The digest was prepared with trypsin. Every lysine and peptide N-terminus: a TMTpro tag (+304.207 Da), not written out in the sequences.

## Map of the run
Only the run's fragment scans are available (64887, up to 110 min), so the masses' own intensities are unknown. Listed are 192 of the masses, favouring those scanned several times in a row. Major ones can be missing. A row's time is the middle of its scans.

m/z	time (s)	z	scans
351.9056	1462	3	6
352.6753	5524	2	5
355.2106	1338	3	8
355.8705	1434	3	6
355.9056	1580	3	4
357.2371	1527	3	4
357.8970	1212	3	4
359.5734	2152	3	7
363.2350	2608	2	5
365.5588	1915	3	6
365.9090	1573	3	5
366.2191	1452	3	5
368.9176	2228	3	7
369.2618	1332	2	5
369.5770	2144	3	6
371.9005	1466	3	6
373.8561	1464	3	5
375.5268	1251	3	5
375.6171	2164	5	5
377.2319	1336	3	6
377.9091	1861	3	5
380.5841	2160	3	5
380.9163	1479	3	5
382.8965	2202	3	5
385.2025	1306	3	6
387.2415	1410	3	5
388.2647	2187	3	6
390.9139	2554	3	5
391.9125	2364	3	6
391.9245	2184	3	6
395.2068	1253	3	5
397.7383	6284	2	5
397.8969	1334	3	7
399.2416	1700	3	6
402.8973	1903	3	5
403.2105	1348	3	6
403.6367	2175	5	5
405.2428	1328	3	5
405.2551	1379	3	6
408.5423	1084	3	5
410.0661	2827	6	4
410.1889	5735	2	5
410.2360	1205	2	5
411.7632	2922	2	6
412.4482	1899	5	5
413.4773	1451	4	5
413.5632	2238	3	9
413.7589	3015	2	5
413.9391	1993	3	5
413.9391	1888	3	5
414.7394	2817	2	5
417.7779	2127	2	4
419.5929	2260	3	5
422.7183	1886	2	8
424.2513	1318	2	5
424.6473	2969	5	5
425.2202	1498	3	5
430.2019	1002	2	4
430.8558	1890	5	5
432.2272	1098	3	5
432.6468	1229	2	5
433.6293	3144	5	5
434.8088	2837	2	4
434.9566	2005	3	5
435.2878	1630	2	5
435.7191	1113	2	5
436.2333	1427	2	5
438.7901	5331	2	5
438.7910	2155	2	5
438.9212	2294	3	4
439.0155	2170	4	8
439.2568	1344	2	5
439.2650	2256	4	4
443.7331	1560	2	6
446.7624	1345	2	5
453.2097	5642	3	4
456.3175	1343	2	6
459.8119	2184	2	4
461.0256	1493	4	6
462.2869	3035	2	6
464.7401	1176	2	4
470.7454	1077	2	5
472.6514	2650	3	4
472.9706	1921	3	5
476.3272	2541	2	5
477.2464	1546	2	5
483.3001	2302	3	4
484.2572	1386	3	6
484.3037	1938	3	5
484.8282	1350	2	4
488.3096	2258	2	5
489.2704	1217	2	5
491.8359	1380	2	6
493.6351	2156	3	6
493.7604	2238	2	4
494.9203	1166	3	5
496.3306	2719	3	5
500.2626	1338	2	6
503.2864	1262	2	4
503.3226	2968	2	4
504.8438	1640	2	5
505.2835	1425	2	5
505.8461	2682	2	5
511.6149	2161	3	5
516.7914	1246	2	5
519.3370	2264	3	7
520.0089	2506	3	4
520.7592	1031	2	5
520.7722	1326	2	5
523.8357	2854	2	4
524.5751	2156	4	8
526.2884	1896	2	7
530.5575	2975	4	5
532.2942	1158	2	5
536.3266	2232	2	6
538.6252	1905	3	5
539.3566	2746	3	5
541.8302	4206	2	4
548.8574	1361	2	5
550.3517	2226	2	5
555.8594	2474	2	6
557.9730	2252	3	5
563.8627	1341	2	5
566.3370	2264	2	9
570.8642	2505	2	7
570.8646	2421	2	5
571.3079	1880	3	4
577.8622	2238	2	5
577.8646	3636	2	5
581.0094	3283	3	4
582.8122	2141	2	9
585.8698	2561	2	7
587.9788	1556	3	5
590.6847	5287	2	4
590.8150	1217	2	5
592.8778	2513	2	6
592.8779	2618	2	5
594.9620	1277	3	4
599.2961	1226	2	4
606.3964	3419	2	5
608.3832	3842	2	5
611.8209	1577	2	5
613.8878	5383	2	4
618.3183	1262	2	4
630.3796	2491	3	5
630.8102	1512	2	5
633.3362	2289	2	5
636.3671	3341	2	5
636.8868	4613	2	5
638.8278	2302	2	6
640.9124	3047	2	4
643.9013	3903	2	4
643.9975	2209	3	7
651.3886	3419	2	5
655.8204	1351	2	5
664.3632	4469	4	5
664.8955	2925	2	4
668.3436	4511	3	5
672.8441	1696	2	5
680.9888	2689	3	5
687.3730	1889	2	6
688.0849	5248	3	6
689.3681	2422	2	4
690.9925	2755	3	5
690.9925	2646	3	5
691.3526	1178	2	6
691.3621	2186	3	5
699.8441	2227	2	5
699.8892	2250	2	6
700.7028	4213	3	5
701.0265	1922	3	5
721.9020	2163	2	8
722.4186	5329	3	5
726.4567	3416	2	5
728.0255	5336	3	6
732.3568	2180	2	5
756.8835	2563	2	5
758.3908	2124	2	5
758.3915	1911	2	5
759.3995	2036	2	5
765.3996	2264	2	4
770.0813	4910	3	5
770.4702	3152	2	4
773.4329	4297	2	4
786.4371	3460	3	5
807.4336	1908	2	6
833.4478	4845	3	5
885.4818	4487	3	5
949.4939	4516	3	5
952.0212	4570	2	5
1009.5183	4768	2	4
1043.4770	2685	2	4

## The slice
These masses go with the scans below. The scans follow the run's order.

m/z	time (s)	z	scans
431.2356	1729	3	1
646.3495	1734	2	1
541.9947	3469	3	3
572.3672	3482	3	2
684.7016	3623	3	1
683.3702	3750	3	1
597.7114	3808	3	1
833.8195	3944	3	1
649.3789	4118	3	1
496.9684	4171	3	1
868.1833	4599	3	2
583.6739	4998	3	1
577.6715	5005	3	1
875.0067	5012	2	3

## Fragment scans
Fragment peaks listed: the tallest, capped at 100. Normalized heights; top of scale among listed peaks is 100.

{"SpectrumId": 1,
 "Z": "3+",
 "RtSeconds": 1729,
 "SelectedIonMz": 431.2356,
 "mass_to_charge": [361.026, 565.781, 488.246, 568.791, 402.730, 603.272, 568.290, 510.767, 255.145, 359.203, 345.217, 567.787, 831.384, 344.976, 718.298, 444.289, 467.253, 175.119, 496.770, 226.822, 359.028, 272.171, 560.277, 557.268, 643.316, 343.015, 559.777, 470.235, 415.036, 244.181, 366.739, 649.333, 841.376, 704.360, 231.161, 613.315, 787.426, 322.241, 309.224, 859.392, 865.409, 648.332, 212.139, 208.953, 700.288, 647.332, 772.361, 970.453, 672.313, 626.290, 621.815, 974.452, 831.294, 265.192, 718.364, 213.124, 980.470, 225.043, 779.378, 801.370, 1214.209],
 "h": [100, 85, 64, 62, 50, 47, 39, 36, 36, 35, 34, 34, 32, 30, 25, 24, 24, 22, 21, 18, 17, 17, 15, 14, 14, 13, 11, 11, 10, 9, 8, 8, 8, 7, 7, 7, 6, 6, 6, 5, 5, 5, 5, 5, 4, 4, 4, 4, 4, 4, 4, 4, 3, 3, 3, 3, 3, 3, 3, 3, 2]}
Marked peaks:
175.12,y1 +R
272.17,y2 +P
359.20,y3 +S
488.25,y4 +E
603.27,y5 +D
718.30,y6 +D
831.38,y7 +I
231.16,b1++ +R
345.22,b3++ +ID
402.73,b4++ +D
467.25,b5++ +E
510.77,b6++ +S
255.15,y2-NH3
470.24,y4-H2O
700.29,y6-H2O
787.43,b4-NH3
Top hit: RIDDESPR
Estimated confidence: confident, 99%

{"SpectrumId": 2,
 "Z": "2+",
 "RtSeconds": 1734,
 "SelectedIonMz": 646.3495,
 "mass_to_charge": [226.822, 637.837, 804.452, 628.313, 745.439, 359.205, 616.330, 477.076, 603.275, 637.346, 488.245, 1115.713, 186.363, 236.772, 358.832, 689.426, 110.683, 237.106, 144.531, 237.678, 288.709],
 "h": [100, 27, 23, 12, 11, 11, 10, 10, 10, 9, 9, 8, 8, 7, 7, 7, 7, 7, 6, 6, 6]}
Same neutral mass as scan 1, at another charge and at about the same time. Recurring here: scan 1's y3, y4 and y5.
Marked peaks:
359.21,y3 +SPR
488.25,y4 +E
603.28,y5 +D
689.43,b3 +RID
804.45,b4 +D
637.35,parent-H2O++
637.84,parent-NH3++
Top hit: RIDDESPR
Estimated confidence: probable, 90%

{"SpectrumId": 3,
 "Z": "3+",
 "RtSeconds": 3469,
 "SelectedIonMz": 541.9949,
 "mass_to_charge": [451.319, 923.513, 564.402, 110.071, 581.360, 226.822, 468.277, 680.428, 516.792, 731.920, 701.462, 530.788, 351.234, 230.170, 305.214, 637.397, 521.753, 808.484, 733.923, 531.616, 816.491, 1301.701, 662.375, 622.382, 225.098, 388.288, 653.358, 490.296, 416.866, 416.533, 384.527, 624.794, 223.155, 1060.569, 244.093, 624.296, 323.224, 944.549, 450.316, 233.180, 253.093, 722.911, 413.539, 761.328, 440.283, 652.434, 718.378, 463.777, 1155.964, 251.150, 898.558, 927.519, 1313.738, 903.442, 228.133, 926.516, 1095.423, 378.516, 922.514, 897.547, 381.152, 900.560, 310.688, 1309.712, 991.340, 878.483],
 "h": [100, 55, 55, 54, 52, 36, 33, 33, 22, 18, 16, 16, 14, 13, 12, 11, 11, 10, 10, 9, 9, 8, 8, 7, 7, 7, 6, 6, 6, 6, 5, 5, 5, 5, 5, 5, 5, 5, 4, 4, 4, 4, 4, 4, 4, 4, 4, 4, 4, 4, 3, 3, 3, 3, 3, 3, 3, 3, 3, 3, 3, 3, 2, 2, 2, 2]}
Marked peaks:
451.32,y1 +K
564.40,y2 +L
701.46,y3 +H
351.23,y3++
816.49,y4 +D
944.55,y5 +Q
468.28,b1 +Y
581.36,b2 +L
680.43,b3 +V
808.48,b4 +Q
923.51,b5 +D
1060.57,b6 +H
530.79,b6++
927.52,y5-NH3
440.28,a1
652.43,a3
223.16,int(HL-CO)
225.10,int(DH-CO)
228.13,int(VQ)
244.09,int(QD)
251.15,int(HL)
253.09,int(DH)
381.15,int(QDH)
110.07,Imm-H
305.21,whole tag
Top hit: YLVQDHLK
Estimated confidence: confident, 99%

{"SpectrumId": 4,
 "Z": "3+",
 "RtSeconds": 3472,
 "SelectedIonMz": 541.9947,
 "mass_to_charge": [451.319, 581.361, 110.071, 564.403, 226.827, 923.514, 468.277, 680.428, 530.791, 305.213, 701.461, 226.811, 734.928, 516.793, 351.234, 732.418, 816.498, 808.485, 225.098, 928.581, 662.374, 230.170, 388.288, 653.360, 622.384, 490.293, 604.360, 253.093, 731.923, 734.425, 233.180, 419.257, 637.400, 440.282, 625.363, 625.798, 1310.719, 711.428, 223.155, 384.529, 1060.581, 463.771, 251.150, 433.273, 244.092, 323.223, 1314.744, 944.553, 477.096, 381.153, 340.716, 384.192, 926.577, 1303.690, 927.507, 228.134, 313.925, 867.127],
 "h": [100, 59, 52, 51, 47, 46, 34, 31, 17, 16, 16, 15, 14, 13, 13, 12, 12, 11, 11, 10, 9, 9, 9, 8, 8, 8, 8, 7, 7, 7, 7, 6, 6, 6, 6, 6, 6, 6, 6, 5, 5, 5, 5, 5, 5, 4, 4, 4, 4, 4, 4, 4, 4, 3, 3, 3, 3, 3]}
Same precursor as scan 3 and at about the same time. Recurring here: scan 3's b5, b6, b6++, y1, y2, y3, y3++ and y5.
Marked peaks:
451.32,y1 +K
564.40,y2 +L
701.46,y3 +H
351.23,y3++
944.55,y5 +QD
468.28,b1 +Y
581.36,b2 +L
680.43,b3 +V
808.49,b4 +Q
923.51,b5 +D
1060.58,b6 +H
530.79,b6++
463.77,y5-H2O++
440.28,a1
223.16,int(HL-CO)
225.10,int(DH-CO)
228.13,int(VQ)
244.09,int(QD)
251.15,int(HL)
253.09,int(DH)
381.15,int(QDH)
110.07,Imm-H
305.21,whole tag
Top hit: YLVQDHLK
Estimated confidence: confident, 99%

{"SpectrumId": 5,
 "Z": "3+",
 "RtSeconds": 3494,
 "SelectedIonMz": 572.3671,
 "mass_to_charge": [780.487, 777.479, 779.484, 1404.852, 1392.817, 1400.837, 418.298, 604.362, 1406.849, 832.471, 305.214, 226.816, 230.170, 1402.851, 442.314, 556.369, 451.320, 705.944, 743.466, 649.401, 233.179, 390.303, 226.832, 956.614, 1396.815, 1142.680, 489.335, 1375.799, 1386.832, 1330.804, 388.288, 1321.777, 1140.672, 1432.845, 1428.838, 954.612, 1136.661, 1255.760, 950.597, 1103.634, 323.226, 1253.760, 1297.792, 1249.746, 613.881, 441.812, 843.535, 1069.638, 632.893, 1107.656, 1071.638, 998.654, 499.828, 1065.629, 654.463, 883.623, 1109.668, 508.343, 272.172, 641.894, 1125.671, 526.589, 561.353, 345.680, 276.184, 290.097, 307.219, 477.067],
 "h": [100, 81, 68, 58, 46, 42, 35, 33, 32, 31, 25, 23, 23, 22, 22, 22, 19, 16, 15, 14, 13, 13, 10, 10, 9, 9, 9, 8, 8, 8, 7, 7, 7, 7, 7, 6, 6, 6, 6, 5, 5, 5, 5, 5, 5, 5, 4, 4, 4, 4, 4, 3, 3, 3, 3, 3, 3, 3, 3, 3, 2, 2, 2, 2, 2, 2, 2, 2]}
Marked peaks:
451.32,y1 +K
883.62,y2 +K
442.31,y2++
998.65,y3 +D
499.83,y3++
556.37,y4++ +L
613.88,y5++ +D
1297.79,y6 +A
649.40,y6++
418.30,b1 +I
489.34,b2 +A
604.36,b3 +D
832.47,b5 +LD
632.89,b6++ +K
390.30,a1
305.21,whole tag
Top hit: IADLDKK
Estimated confidence: confident, 99%

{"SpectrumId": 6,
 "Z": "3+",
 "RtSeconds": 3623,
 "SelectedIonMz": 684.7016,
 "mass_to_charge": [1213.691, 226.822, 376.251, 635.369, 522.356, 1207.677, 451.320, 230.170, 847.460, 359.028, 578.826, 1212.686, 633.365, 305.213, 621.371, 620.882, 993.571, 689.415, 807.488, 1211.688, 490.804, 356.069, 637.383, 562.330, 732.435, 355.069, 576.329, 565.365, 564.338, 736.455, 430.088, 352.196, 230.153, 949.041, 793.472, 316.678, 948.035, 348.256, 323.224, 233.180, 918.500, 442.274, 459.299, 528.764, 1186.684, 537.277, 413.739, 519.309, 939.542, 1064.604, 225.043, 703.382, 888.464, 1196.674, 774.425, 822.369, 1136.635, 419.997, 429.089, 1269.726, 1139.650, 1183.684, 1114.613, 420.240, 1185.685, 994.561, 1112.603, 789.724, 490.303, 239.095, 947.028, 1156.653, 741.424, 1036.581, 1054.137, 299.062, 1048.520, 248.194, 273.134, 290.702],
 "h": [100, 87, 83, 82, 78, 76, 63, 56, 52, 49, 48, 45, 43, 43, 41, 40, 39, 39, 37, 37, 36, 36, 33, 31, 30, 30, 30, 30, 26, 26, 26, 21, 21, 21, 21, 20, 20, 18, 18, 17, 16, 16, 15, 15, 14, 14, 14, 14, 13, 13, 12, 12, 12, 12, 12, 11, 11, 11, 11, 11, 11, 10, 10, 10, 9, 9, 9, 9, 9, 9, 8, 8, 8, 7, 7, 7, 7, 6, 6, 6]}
Marked peaks:
451.32,y1 +K
565.37,y2 +N
793.47,y4 +DL
1036.58,y6 +GW
442.27,b1 +H
316.68,b2++ +W[Trp->Kynurenin]
703.38,b3 +A
352.20,b3++
774.43,b4 +A
888.46,b5 +N
537.28,b7++ +QG
528.76,b7-NH3++
305.21,whole tag
Top hit: HW[Trp->Kynurenin]AANQGWDLNK
Estimated confidence: possible, 40%

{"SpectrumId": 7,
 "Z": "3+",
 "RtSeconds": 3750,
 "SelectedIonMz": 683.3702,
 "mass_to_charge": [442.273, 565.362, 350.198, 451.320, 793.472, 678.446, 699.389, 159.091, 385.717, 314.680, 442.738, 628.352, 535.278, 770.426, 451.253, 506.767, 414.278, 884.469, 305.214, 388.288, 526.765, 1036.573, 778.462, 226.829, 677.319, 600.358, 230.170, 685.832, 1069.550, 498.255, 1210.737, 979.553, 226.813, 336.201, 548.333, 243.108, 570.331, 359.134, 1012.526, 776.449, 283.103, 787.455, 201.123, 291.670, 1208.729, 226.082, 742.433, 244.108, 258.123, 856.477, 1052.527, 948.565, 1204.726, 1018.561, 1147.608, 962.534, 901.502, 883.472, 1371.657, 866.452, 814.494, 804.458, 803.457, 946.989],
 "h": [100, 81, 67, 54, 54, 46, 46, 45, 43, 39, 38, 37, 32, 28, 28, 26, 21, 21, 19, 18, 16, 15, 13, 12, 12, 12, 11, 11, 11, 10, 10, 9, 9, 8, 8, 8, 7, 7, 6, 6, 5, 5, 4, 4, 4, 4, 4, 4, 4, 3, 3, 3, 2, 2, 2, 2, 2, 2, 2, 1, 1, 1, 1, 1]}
Marked peaks:
451.32,y1 +K
565.36,y2 +N
678.45,y3 +L
793.47,y4 +D
979.55,y5 +W
1036.57,y6 +G
442.27,b1 +H
628.35,b2 +W
314.68,b2++
699.39,b3 +A
350.20,b3++
770.43,b4 +A
385.72,b4++
884.47,b5 +N
442.74,b5++
1012.53,b6 +Q
506.77,b6++
1069.55,b7 +G
535.28,b7++
685.83,b9++ +WD
548.33,y2-NH3
776.45,y4-NH3
962.53,y5-NH3
1018.56,y6-H2O
1147.61,y7-NH3
866.45,b5-H2O
498.26,b6-NH3++
1052.53,b7-NH3
526.77,b7-NH3++
677.32,b9-NH3++
414.28,a1
600.36,a2
742.43,a4
856.48,a5
243.11,int(NQ)
244.11,int(GW)
258.12,int(WA)
359.13,int(GWD)
159.09,Imm-W
305.21,whole tag
Top hit: HWAANQGWDLNK
Estimated confidence: confident, 99%

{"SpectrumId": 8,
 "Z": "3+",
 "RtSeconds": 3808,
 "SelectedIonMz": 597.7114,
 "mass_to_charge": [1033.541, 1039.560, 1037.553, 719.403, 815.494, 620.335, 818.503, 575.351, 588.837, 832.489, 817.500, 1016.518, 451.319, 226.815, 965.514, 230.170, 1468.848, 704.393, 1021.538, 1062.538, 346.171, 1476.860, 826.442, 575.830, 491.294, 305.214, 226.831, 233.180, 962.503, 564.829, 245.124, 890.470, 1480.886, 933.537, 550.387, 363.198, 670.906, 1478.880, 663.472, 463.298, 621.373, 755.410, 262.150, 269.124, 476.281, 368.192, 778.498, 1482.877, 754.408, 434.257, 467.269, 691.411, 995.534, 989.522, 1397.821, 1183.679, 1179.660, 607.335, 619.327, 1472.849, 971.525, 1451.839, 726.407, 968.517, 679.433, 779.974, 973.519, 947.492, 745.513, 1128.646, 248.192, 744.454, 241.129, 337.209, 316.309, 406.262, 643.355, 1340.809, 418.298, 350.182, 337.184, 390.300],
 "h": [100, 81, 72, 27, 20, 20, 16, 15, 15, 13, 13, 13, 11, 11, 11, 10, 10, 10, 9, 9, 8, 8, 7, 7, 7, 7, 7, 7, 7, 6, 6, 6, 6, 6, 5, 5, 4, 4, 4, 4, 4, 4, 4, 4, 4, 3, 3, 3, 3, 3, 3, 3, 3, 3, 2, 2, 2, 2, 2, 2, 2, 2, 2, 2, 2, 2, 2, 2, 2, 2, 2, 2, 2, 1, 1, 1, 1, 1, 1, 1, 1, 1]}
Marked peaks:
451.32,y1 +K
550.39,y2 +V
663.47,y3 +I
778.50,y4 +D
679.43,y6++ +FK
434.26,b1 +E
1128.65,b4 +FKD
564.83,b4++
621.37,b5++ +I
1340.81,b6 +V
670.91,b6++
406.26,a1
305.21,whole tag
Top hit: EFKDIVK
Estimated confidence: probable, 90%
Likely also present: WEVITSR/2 at m/z 597.84, with y2 262.15, y3 363.20, y4 476.28, y5 575.35, b2 620.34, y6 704.39, b3 719.40, b4 832.49, b5 933.54

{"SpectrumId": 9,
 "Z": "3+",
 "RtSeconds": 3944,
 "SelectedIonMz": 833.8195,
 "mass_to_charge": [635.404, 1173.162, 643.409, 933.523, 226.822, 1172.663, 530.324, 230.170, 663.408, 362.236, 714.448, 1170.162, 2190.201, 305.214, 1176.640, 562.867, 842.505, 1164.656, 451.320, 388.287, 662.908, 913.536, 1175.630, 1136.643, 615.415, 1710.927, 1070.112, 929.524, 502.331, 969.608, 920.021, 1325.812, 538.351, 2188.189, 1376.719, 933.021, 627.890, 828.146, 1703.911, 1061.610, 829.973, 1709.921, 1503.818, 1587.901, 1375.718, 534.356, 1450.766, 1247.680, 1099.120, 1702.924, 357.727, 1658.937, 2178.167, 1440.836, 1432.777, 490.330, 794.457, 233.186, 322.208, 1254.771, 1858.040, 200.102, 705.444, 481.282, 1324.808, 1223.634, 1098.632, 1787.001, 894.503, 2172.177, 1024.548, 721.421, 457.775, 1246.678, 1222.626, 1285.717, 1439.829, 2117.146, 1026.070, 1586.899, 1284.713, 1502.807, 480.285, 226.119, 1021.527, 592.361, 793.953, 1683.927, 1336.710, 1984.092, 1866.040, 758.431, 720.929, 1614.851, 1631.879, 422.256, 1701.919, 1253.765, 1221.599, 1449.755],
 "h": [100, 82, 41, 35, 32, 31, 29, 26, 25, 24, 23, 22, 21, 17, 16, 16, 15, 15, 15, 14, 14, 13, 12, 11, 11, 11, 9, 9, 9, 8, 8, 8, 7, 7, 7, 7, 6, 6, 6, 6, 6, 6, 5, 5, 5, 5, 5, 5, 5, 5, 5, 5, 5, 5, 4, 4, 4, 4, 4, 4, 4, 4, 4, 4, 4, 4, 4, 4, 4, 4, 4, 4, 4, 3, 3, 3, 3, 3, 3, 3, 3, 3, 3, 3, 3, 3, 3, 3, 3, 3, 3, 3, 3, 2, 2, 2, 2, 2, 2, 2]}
Marked peaks:
451.32,y1 +K
538.35,y2 +S
635.40,y3 +P
534.36,y4++ +K
562.87,y5++ +G
1253.77,y6 +E
1324.81,y7 +A
662.91,y7++
1439.83,y8 +D
1586.90,y9 +F
793.95,y9++
362.24,b1 +G
530.32,b3 +PA
643.41,b4 +I
714.45,b5 +A
842.51,b6 +Q
913.54,b7 +A
1175.63,b9 +FD
1246.68,b10 +A
1375.72,b11 +E
933.02,b13++ +GK
920.02,y12-H2O++
502.33,a3
615.42,a4
828.15,parent-NH3+++
305.21,whole tag
794.46,y9++ M+1
1176.64,b9 M+1
1247.68,b10 M+1
1376.72,b11 M+1
1440.84,y8 M+1
1587.90,y9 M+1
Top hit: GPAIAQAFDAEGKPSK
Estimated confidence: confident, 99%

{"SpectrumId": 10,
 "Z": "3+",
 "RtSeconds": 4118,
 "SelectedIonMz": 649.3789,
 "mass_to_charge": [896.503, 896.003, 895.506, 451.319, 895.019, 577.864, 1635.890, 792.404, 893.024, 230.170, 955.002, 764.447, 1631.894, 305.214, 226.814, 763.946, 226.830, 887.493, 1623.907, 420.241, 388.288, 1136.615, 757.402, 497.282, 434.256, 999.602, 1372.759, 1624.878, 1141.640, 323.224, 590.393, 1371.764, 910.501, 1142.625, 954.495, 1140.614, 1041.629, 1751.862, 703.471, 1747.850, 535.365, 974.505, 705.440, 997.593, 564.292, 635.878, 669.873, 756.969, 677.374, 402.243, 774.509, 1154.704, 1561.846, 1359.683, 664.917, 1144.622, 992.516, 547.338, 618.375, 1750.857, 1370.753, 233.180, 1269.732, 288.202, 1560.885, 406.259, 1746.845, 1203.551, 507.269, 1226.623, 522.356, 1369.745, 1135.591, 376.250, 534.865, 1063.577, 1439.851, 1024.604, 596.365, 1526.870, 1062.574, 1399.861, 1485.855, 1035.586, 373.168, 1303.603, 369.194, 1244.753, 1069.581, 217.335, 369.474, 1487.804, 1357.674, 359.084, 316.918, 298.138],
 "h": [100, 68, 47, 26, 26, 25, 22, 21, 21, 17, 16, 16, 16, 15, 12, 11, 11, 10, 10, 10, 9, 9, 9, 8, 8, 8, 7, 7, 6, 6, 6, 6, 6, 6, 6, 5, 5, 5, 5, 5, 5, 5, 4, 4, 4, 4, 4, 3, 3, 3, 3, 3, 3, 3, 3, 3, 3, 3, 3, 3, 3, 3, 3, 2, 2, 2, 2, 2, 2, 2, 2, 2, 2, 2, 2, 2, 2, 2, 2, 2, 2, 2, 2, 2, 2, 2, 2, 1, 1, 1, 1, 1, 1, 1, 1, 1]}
Marked peaks:
451.32,y1 +K
1041.63,y6
1154.70,y7 +I
577.86,y7++
1269.73,y8 +D
1439.85,y10 +GL
1526.87,y11 +S
763.95,y11++
420.24,b1 +D
507.27,b2 +S
564.29,b3 +G
677.37,b4 +L
792.40,b5 +D
992.52,b7 +IS
1226.62,b9 +YA
590.39,y2-NH3
703.47,y3-NH3
774.51,y4-NH3
1024.60,y6-NH3
887.49,b6-H2O
974.51,b7-H2O
305.21,whole tag
764.45,y11++ M+1
Top hit: DSGLDISYALRK
Estimated confidence: confident, 99%

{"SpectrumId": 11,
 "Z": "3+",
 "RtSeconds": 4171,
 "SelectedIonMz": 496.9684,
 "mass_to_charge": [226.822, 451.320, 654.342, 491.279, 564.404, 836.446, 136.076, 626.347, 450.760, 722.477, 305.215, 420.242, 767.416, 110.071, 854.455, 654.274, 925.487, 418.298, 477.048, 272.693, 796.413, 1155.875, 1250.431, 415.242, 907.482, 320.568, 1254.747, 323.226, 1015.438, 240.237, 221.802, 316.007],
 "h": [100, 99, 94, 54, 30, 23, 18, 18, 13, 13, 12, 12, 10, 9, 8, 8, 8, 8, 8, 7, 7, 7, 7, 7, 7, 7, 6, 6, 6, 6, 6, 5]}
Marked peaks:
451.32,y1 +K
564.40,y2 +L
722.48,y4 +SA
420.24,b1 +D
491.28,b2 +A
654.34,b3 +Y
767.42,b4 +L
854.46,b5 +S
925.49,b6 +A
836.45,b5-H2O
907.48,b6-H2O
626.35,a3
136.08,Imm-Y
305.22,whole tag
Top hit: DAYLSALK
Estimated confidence: confident, 99%

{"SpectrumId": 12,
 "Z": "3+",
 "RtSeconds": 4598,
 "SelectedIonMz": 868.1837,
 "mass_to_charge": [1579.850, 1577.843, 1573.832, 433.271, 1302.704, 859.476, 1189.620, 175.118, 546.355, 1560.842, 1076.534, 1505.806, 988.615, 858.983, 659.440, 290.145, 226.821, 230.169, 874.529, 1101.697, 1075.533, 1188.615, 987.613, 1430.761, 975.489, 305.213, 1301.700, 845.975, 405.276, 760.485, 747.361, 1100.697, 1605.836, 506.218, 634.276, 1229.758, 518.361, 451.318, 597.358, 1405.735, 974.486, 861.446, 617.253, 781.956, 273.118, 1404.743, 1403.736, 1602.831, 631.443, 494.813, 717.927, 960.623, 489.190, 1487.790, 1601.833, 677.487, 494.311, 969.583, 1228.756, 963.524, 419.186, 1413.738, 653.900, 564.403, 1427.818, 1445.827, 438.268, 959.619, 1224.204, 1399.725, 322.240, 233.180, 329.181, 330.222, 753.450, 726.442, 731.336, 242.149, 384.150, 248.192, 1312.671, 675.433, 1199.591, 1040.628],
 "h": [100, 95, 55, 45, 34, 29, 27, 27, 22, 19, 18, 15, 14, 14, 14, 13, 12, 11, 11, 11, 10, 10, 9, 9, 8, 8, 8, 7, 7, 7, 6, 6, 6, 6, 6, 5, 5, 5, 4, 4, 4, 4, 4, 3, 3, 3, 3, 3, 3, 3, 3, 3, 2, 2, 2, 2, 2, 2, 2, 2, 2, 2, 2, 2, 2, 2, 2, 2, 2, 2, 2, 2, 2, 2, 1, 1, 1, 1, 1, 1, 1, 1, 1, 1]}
Marked peaks:
451.32,y1 +K
564.40,y2 +I
677.49,y3 +L
969.58,y5 +YE
1040.63,y6 +A
433.27,b1 +Q
597.36,b5++
653.90,b6++ +I
717.93,b7++ +Q
781.96,b8++ +Q
963.52,b11++ +AYE
405.28,a1
305.21,whole tag
Top hit: QKAQEIQQAYELIK
Estimated confidence: probable, 90%
Likely also present: QILTNIIQSEDR/2 at m/z 867.49, with y1 175.12, y2 290.15, y3 419.19, y4 506.22, b2 546.36, y5 634.28, b3 659.44, y6 747.36, b4 760.49, b5 874.53, y8 974.49, b6 987.61, y9 1075.53, b7 1100.70, y10 1188.62, b8 1228.76, y11 1301.70

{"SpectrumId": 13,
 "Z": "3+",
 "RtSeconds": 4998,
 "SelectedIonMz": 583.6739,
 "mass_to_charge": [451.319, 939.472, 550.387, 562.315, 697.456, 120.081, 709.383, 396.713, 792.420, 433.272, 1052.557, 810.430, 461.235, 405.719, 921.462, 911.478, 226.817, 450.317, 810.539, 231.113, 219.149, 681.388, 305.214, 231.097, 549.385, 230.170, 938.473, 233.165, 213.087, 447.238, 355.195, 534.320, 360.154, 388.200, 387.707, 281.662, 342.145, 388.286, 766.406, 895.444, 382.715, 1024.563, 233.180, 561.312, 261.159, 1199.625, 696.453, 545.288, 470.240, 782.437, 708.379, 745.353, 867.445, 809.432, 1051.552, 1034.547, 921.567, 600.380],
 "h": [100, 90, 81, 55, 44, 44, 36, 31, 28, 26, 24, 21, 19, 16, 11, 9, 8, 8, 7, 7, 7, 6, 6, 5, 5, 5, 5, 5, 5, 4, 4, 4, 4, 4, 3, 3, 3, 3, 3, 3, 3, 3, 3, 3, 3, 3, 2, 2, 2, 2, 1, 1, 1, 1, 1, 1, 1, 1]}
Marked peaks:
451.32,y1 +K
550.39,y2 +V
697.46,y3 +F
810.54,y4 +L
433.27,b1 +Q
562.32,b2 +E
709.38,b3 +F
810.43,b4 +T
939.47,b5 +E
1052.56,b6 +L
1199.63,b7 +F
921.57,y5-H2O
545.29,b2-NH3
792.42,b4-H2O
921.46,b5-H2O
1034.55,b6-H2O
534.32,a2
681.39,a3
782.44,a4
911.48,a5
1024.56,a6
213.09,int(TE-H2O)
231.10,int(TE)
233.17,int(LF-CO)
261.16,int(LF)
120.08,Imm-F
305.21,whole tag
Top hit: QEFTELFVK
Estimated confidence: confident, 99%

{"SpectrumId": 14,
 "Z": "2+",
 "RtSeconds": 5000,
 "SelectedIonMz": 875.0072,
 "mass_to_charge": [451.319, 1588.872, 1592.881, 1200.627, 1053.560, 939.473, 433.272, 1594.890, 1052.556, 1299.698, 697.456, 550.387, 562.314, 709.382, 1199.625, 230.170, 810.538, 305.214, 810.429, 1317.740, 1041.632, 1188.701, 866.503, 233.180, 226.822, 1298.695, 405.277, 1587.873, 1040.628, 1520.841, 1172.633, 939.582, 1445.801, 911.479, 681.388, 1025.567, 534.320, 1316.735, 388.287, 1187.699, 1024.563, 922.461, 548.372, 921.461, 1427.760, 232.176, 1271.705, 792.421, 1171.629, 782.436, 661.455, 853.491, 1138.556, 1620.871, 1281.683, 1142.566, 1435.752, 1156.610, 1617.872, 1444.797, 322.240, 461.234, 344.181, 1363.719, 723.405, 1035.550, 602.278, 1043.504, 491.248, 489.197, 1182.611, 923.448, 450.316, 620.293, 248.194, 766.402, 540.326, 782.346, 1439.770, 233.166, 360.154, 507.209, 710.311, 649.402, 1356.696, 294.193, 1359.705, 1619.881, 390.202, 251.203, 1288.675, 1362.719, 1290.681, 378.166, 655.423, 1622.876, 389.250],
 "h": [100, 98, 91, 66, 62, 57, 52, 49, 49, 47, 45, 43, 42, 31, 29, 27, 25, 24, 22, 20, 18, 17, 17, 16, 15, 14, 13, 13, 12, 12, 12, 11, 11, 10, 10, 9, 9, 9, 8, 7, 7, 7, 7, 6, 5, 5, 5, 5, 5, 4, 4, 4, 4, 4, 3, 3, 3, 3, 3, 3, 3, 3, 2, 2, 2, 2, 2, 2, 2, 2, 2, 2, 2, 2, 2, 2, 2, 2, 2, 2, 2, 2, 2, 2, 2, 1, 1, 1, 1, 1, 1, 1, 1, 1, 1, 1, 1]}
Same neutral mass as scan 13, at another charge and at about the same time. Recurring here: scan 13's b4, b5, b6, b7, y1, y2, y3 and y4.
Marked peaks:
451.32,y1 +K
550.39,y2 +V
697.46,y3 +F
810.54,y4 +L
939.58,y5 +E
1040.63,y6 +T
1187.70,y7 +F
1316.74,y8 +E
433.27,b1 +Q
562.31,b2 +E
709.38,b3 +F
810.43,b4 +T
939.47,b5 +E
1052.56,b6 +L
1199.63,b7 +F
1298.70,b8 +V
792.42,b4-H2O
921.46,b5-H2O
405.28,a1
534.32,a2
681.39,a3
782.44,a4
911.48,a5
1024.56,a6
1171.63,a7
344.18,int(TEL)
360.15,int(EFT-H2O)
378.17,int(EFT)
390.20,int(ELF)
491.25,int(FTEL)
507.21,int(EFTE)
305.21,whole tag
922.46,b5-H2O M+1
1053.56,b6 M+1
Top hit: QEFTELFVK
Estimated confidence: confident, 99%

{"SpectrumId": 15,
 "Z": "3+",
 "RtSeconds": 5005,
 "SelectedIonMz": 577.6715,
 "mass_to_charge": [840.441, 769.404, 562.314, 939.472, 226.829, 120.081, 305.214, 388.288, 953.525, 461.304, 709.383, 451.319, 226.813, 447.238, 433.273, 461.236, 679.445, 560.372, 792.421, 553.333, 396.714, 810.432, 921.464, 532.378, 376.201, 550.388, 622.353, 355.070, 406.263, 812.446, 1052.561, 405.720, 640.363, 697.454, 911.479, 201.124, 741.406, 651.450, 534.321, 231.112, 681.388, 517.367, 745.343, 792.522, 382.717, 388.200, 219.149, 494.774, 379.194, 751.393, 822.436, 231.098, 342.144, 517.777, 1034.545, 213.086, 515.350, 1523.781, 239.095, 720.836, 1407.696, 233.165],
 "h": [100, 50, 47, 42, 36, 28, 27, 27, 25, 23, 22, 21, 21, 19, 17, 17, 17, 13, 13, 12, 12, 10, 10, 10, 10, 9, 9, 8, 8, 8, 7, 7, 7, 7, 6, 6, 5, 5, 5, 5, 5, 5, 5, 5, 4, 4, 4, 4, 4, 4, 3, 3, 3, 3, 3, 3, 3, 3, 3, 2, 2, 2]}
Marked peaks: no ion series assigned
Top hit: unidentified

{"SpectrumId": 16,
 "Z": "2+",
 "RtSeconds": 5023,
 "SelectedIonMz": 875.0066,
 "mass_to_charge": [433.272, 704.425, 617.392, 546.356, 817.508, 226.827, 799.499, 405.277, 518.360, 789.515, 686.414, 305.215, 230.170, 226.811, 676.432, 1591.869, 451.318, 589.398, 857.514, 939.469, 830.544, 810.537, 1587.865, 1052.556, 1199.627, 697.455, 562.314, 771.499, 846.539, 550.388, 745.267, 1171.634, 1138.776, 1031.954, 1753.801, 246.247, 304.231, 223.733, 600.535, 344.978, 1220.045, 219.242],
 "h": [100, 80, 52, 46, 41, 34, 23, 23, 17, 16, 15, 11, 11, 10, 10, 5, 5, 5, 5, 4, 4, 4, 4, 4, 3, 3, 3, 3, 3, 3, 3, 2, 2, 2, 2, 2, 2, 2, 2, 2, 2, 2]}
Same precursor as scan 14 and at about the same time. Recurring here: that scan's b2, b5, b6, b7, y1, y2, y3 and y4.
Marked peaks:
451.32,y1 +K
550.39,y2 +V
697.46,y3 +F
810.54,y4 +L
433.27,b1 +Q
562.31,b2 +E
939.47,b5 +FTE
1052.56,b6 +L
1199.63,b7 +F
405.28,a1
1171.63,a7
305.22,whole tag
Top hit: QEFTELFVK
Estimated confidence: confident, 99%

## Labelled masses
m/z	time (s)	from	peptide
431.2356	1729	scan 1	RIDDESPR
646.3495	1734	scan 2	RIDDESPR
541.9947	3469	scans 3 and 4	YLVQDHLK
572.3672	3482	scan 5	IADLDKK
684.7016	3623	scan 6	HW[Trp->Kynurenin]AANQGWDLNK (only a guess)
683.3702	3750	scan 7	HWAANQGWDLNK
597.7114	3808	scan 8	EFKDIVK
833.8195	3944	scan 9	GPAIAQAFDAEGKPSK
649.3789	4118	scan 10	DSGLDISYALRK
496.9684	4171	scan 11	DAYLSALK
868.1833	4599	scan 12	QKAQEIQQAYELIK
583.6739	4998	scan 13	QEFTELFVK
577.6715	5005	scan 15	unlabelled
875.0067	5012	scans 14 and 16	QEFTELFVK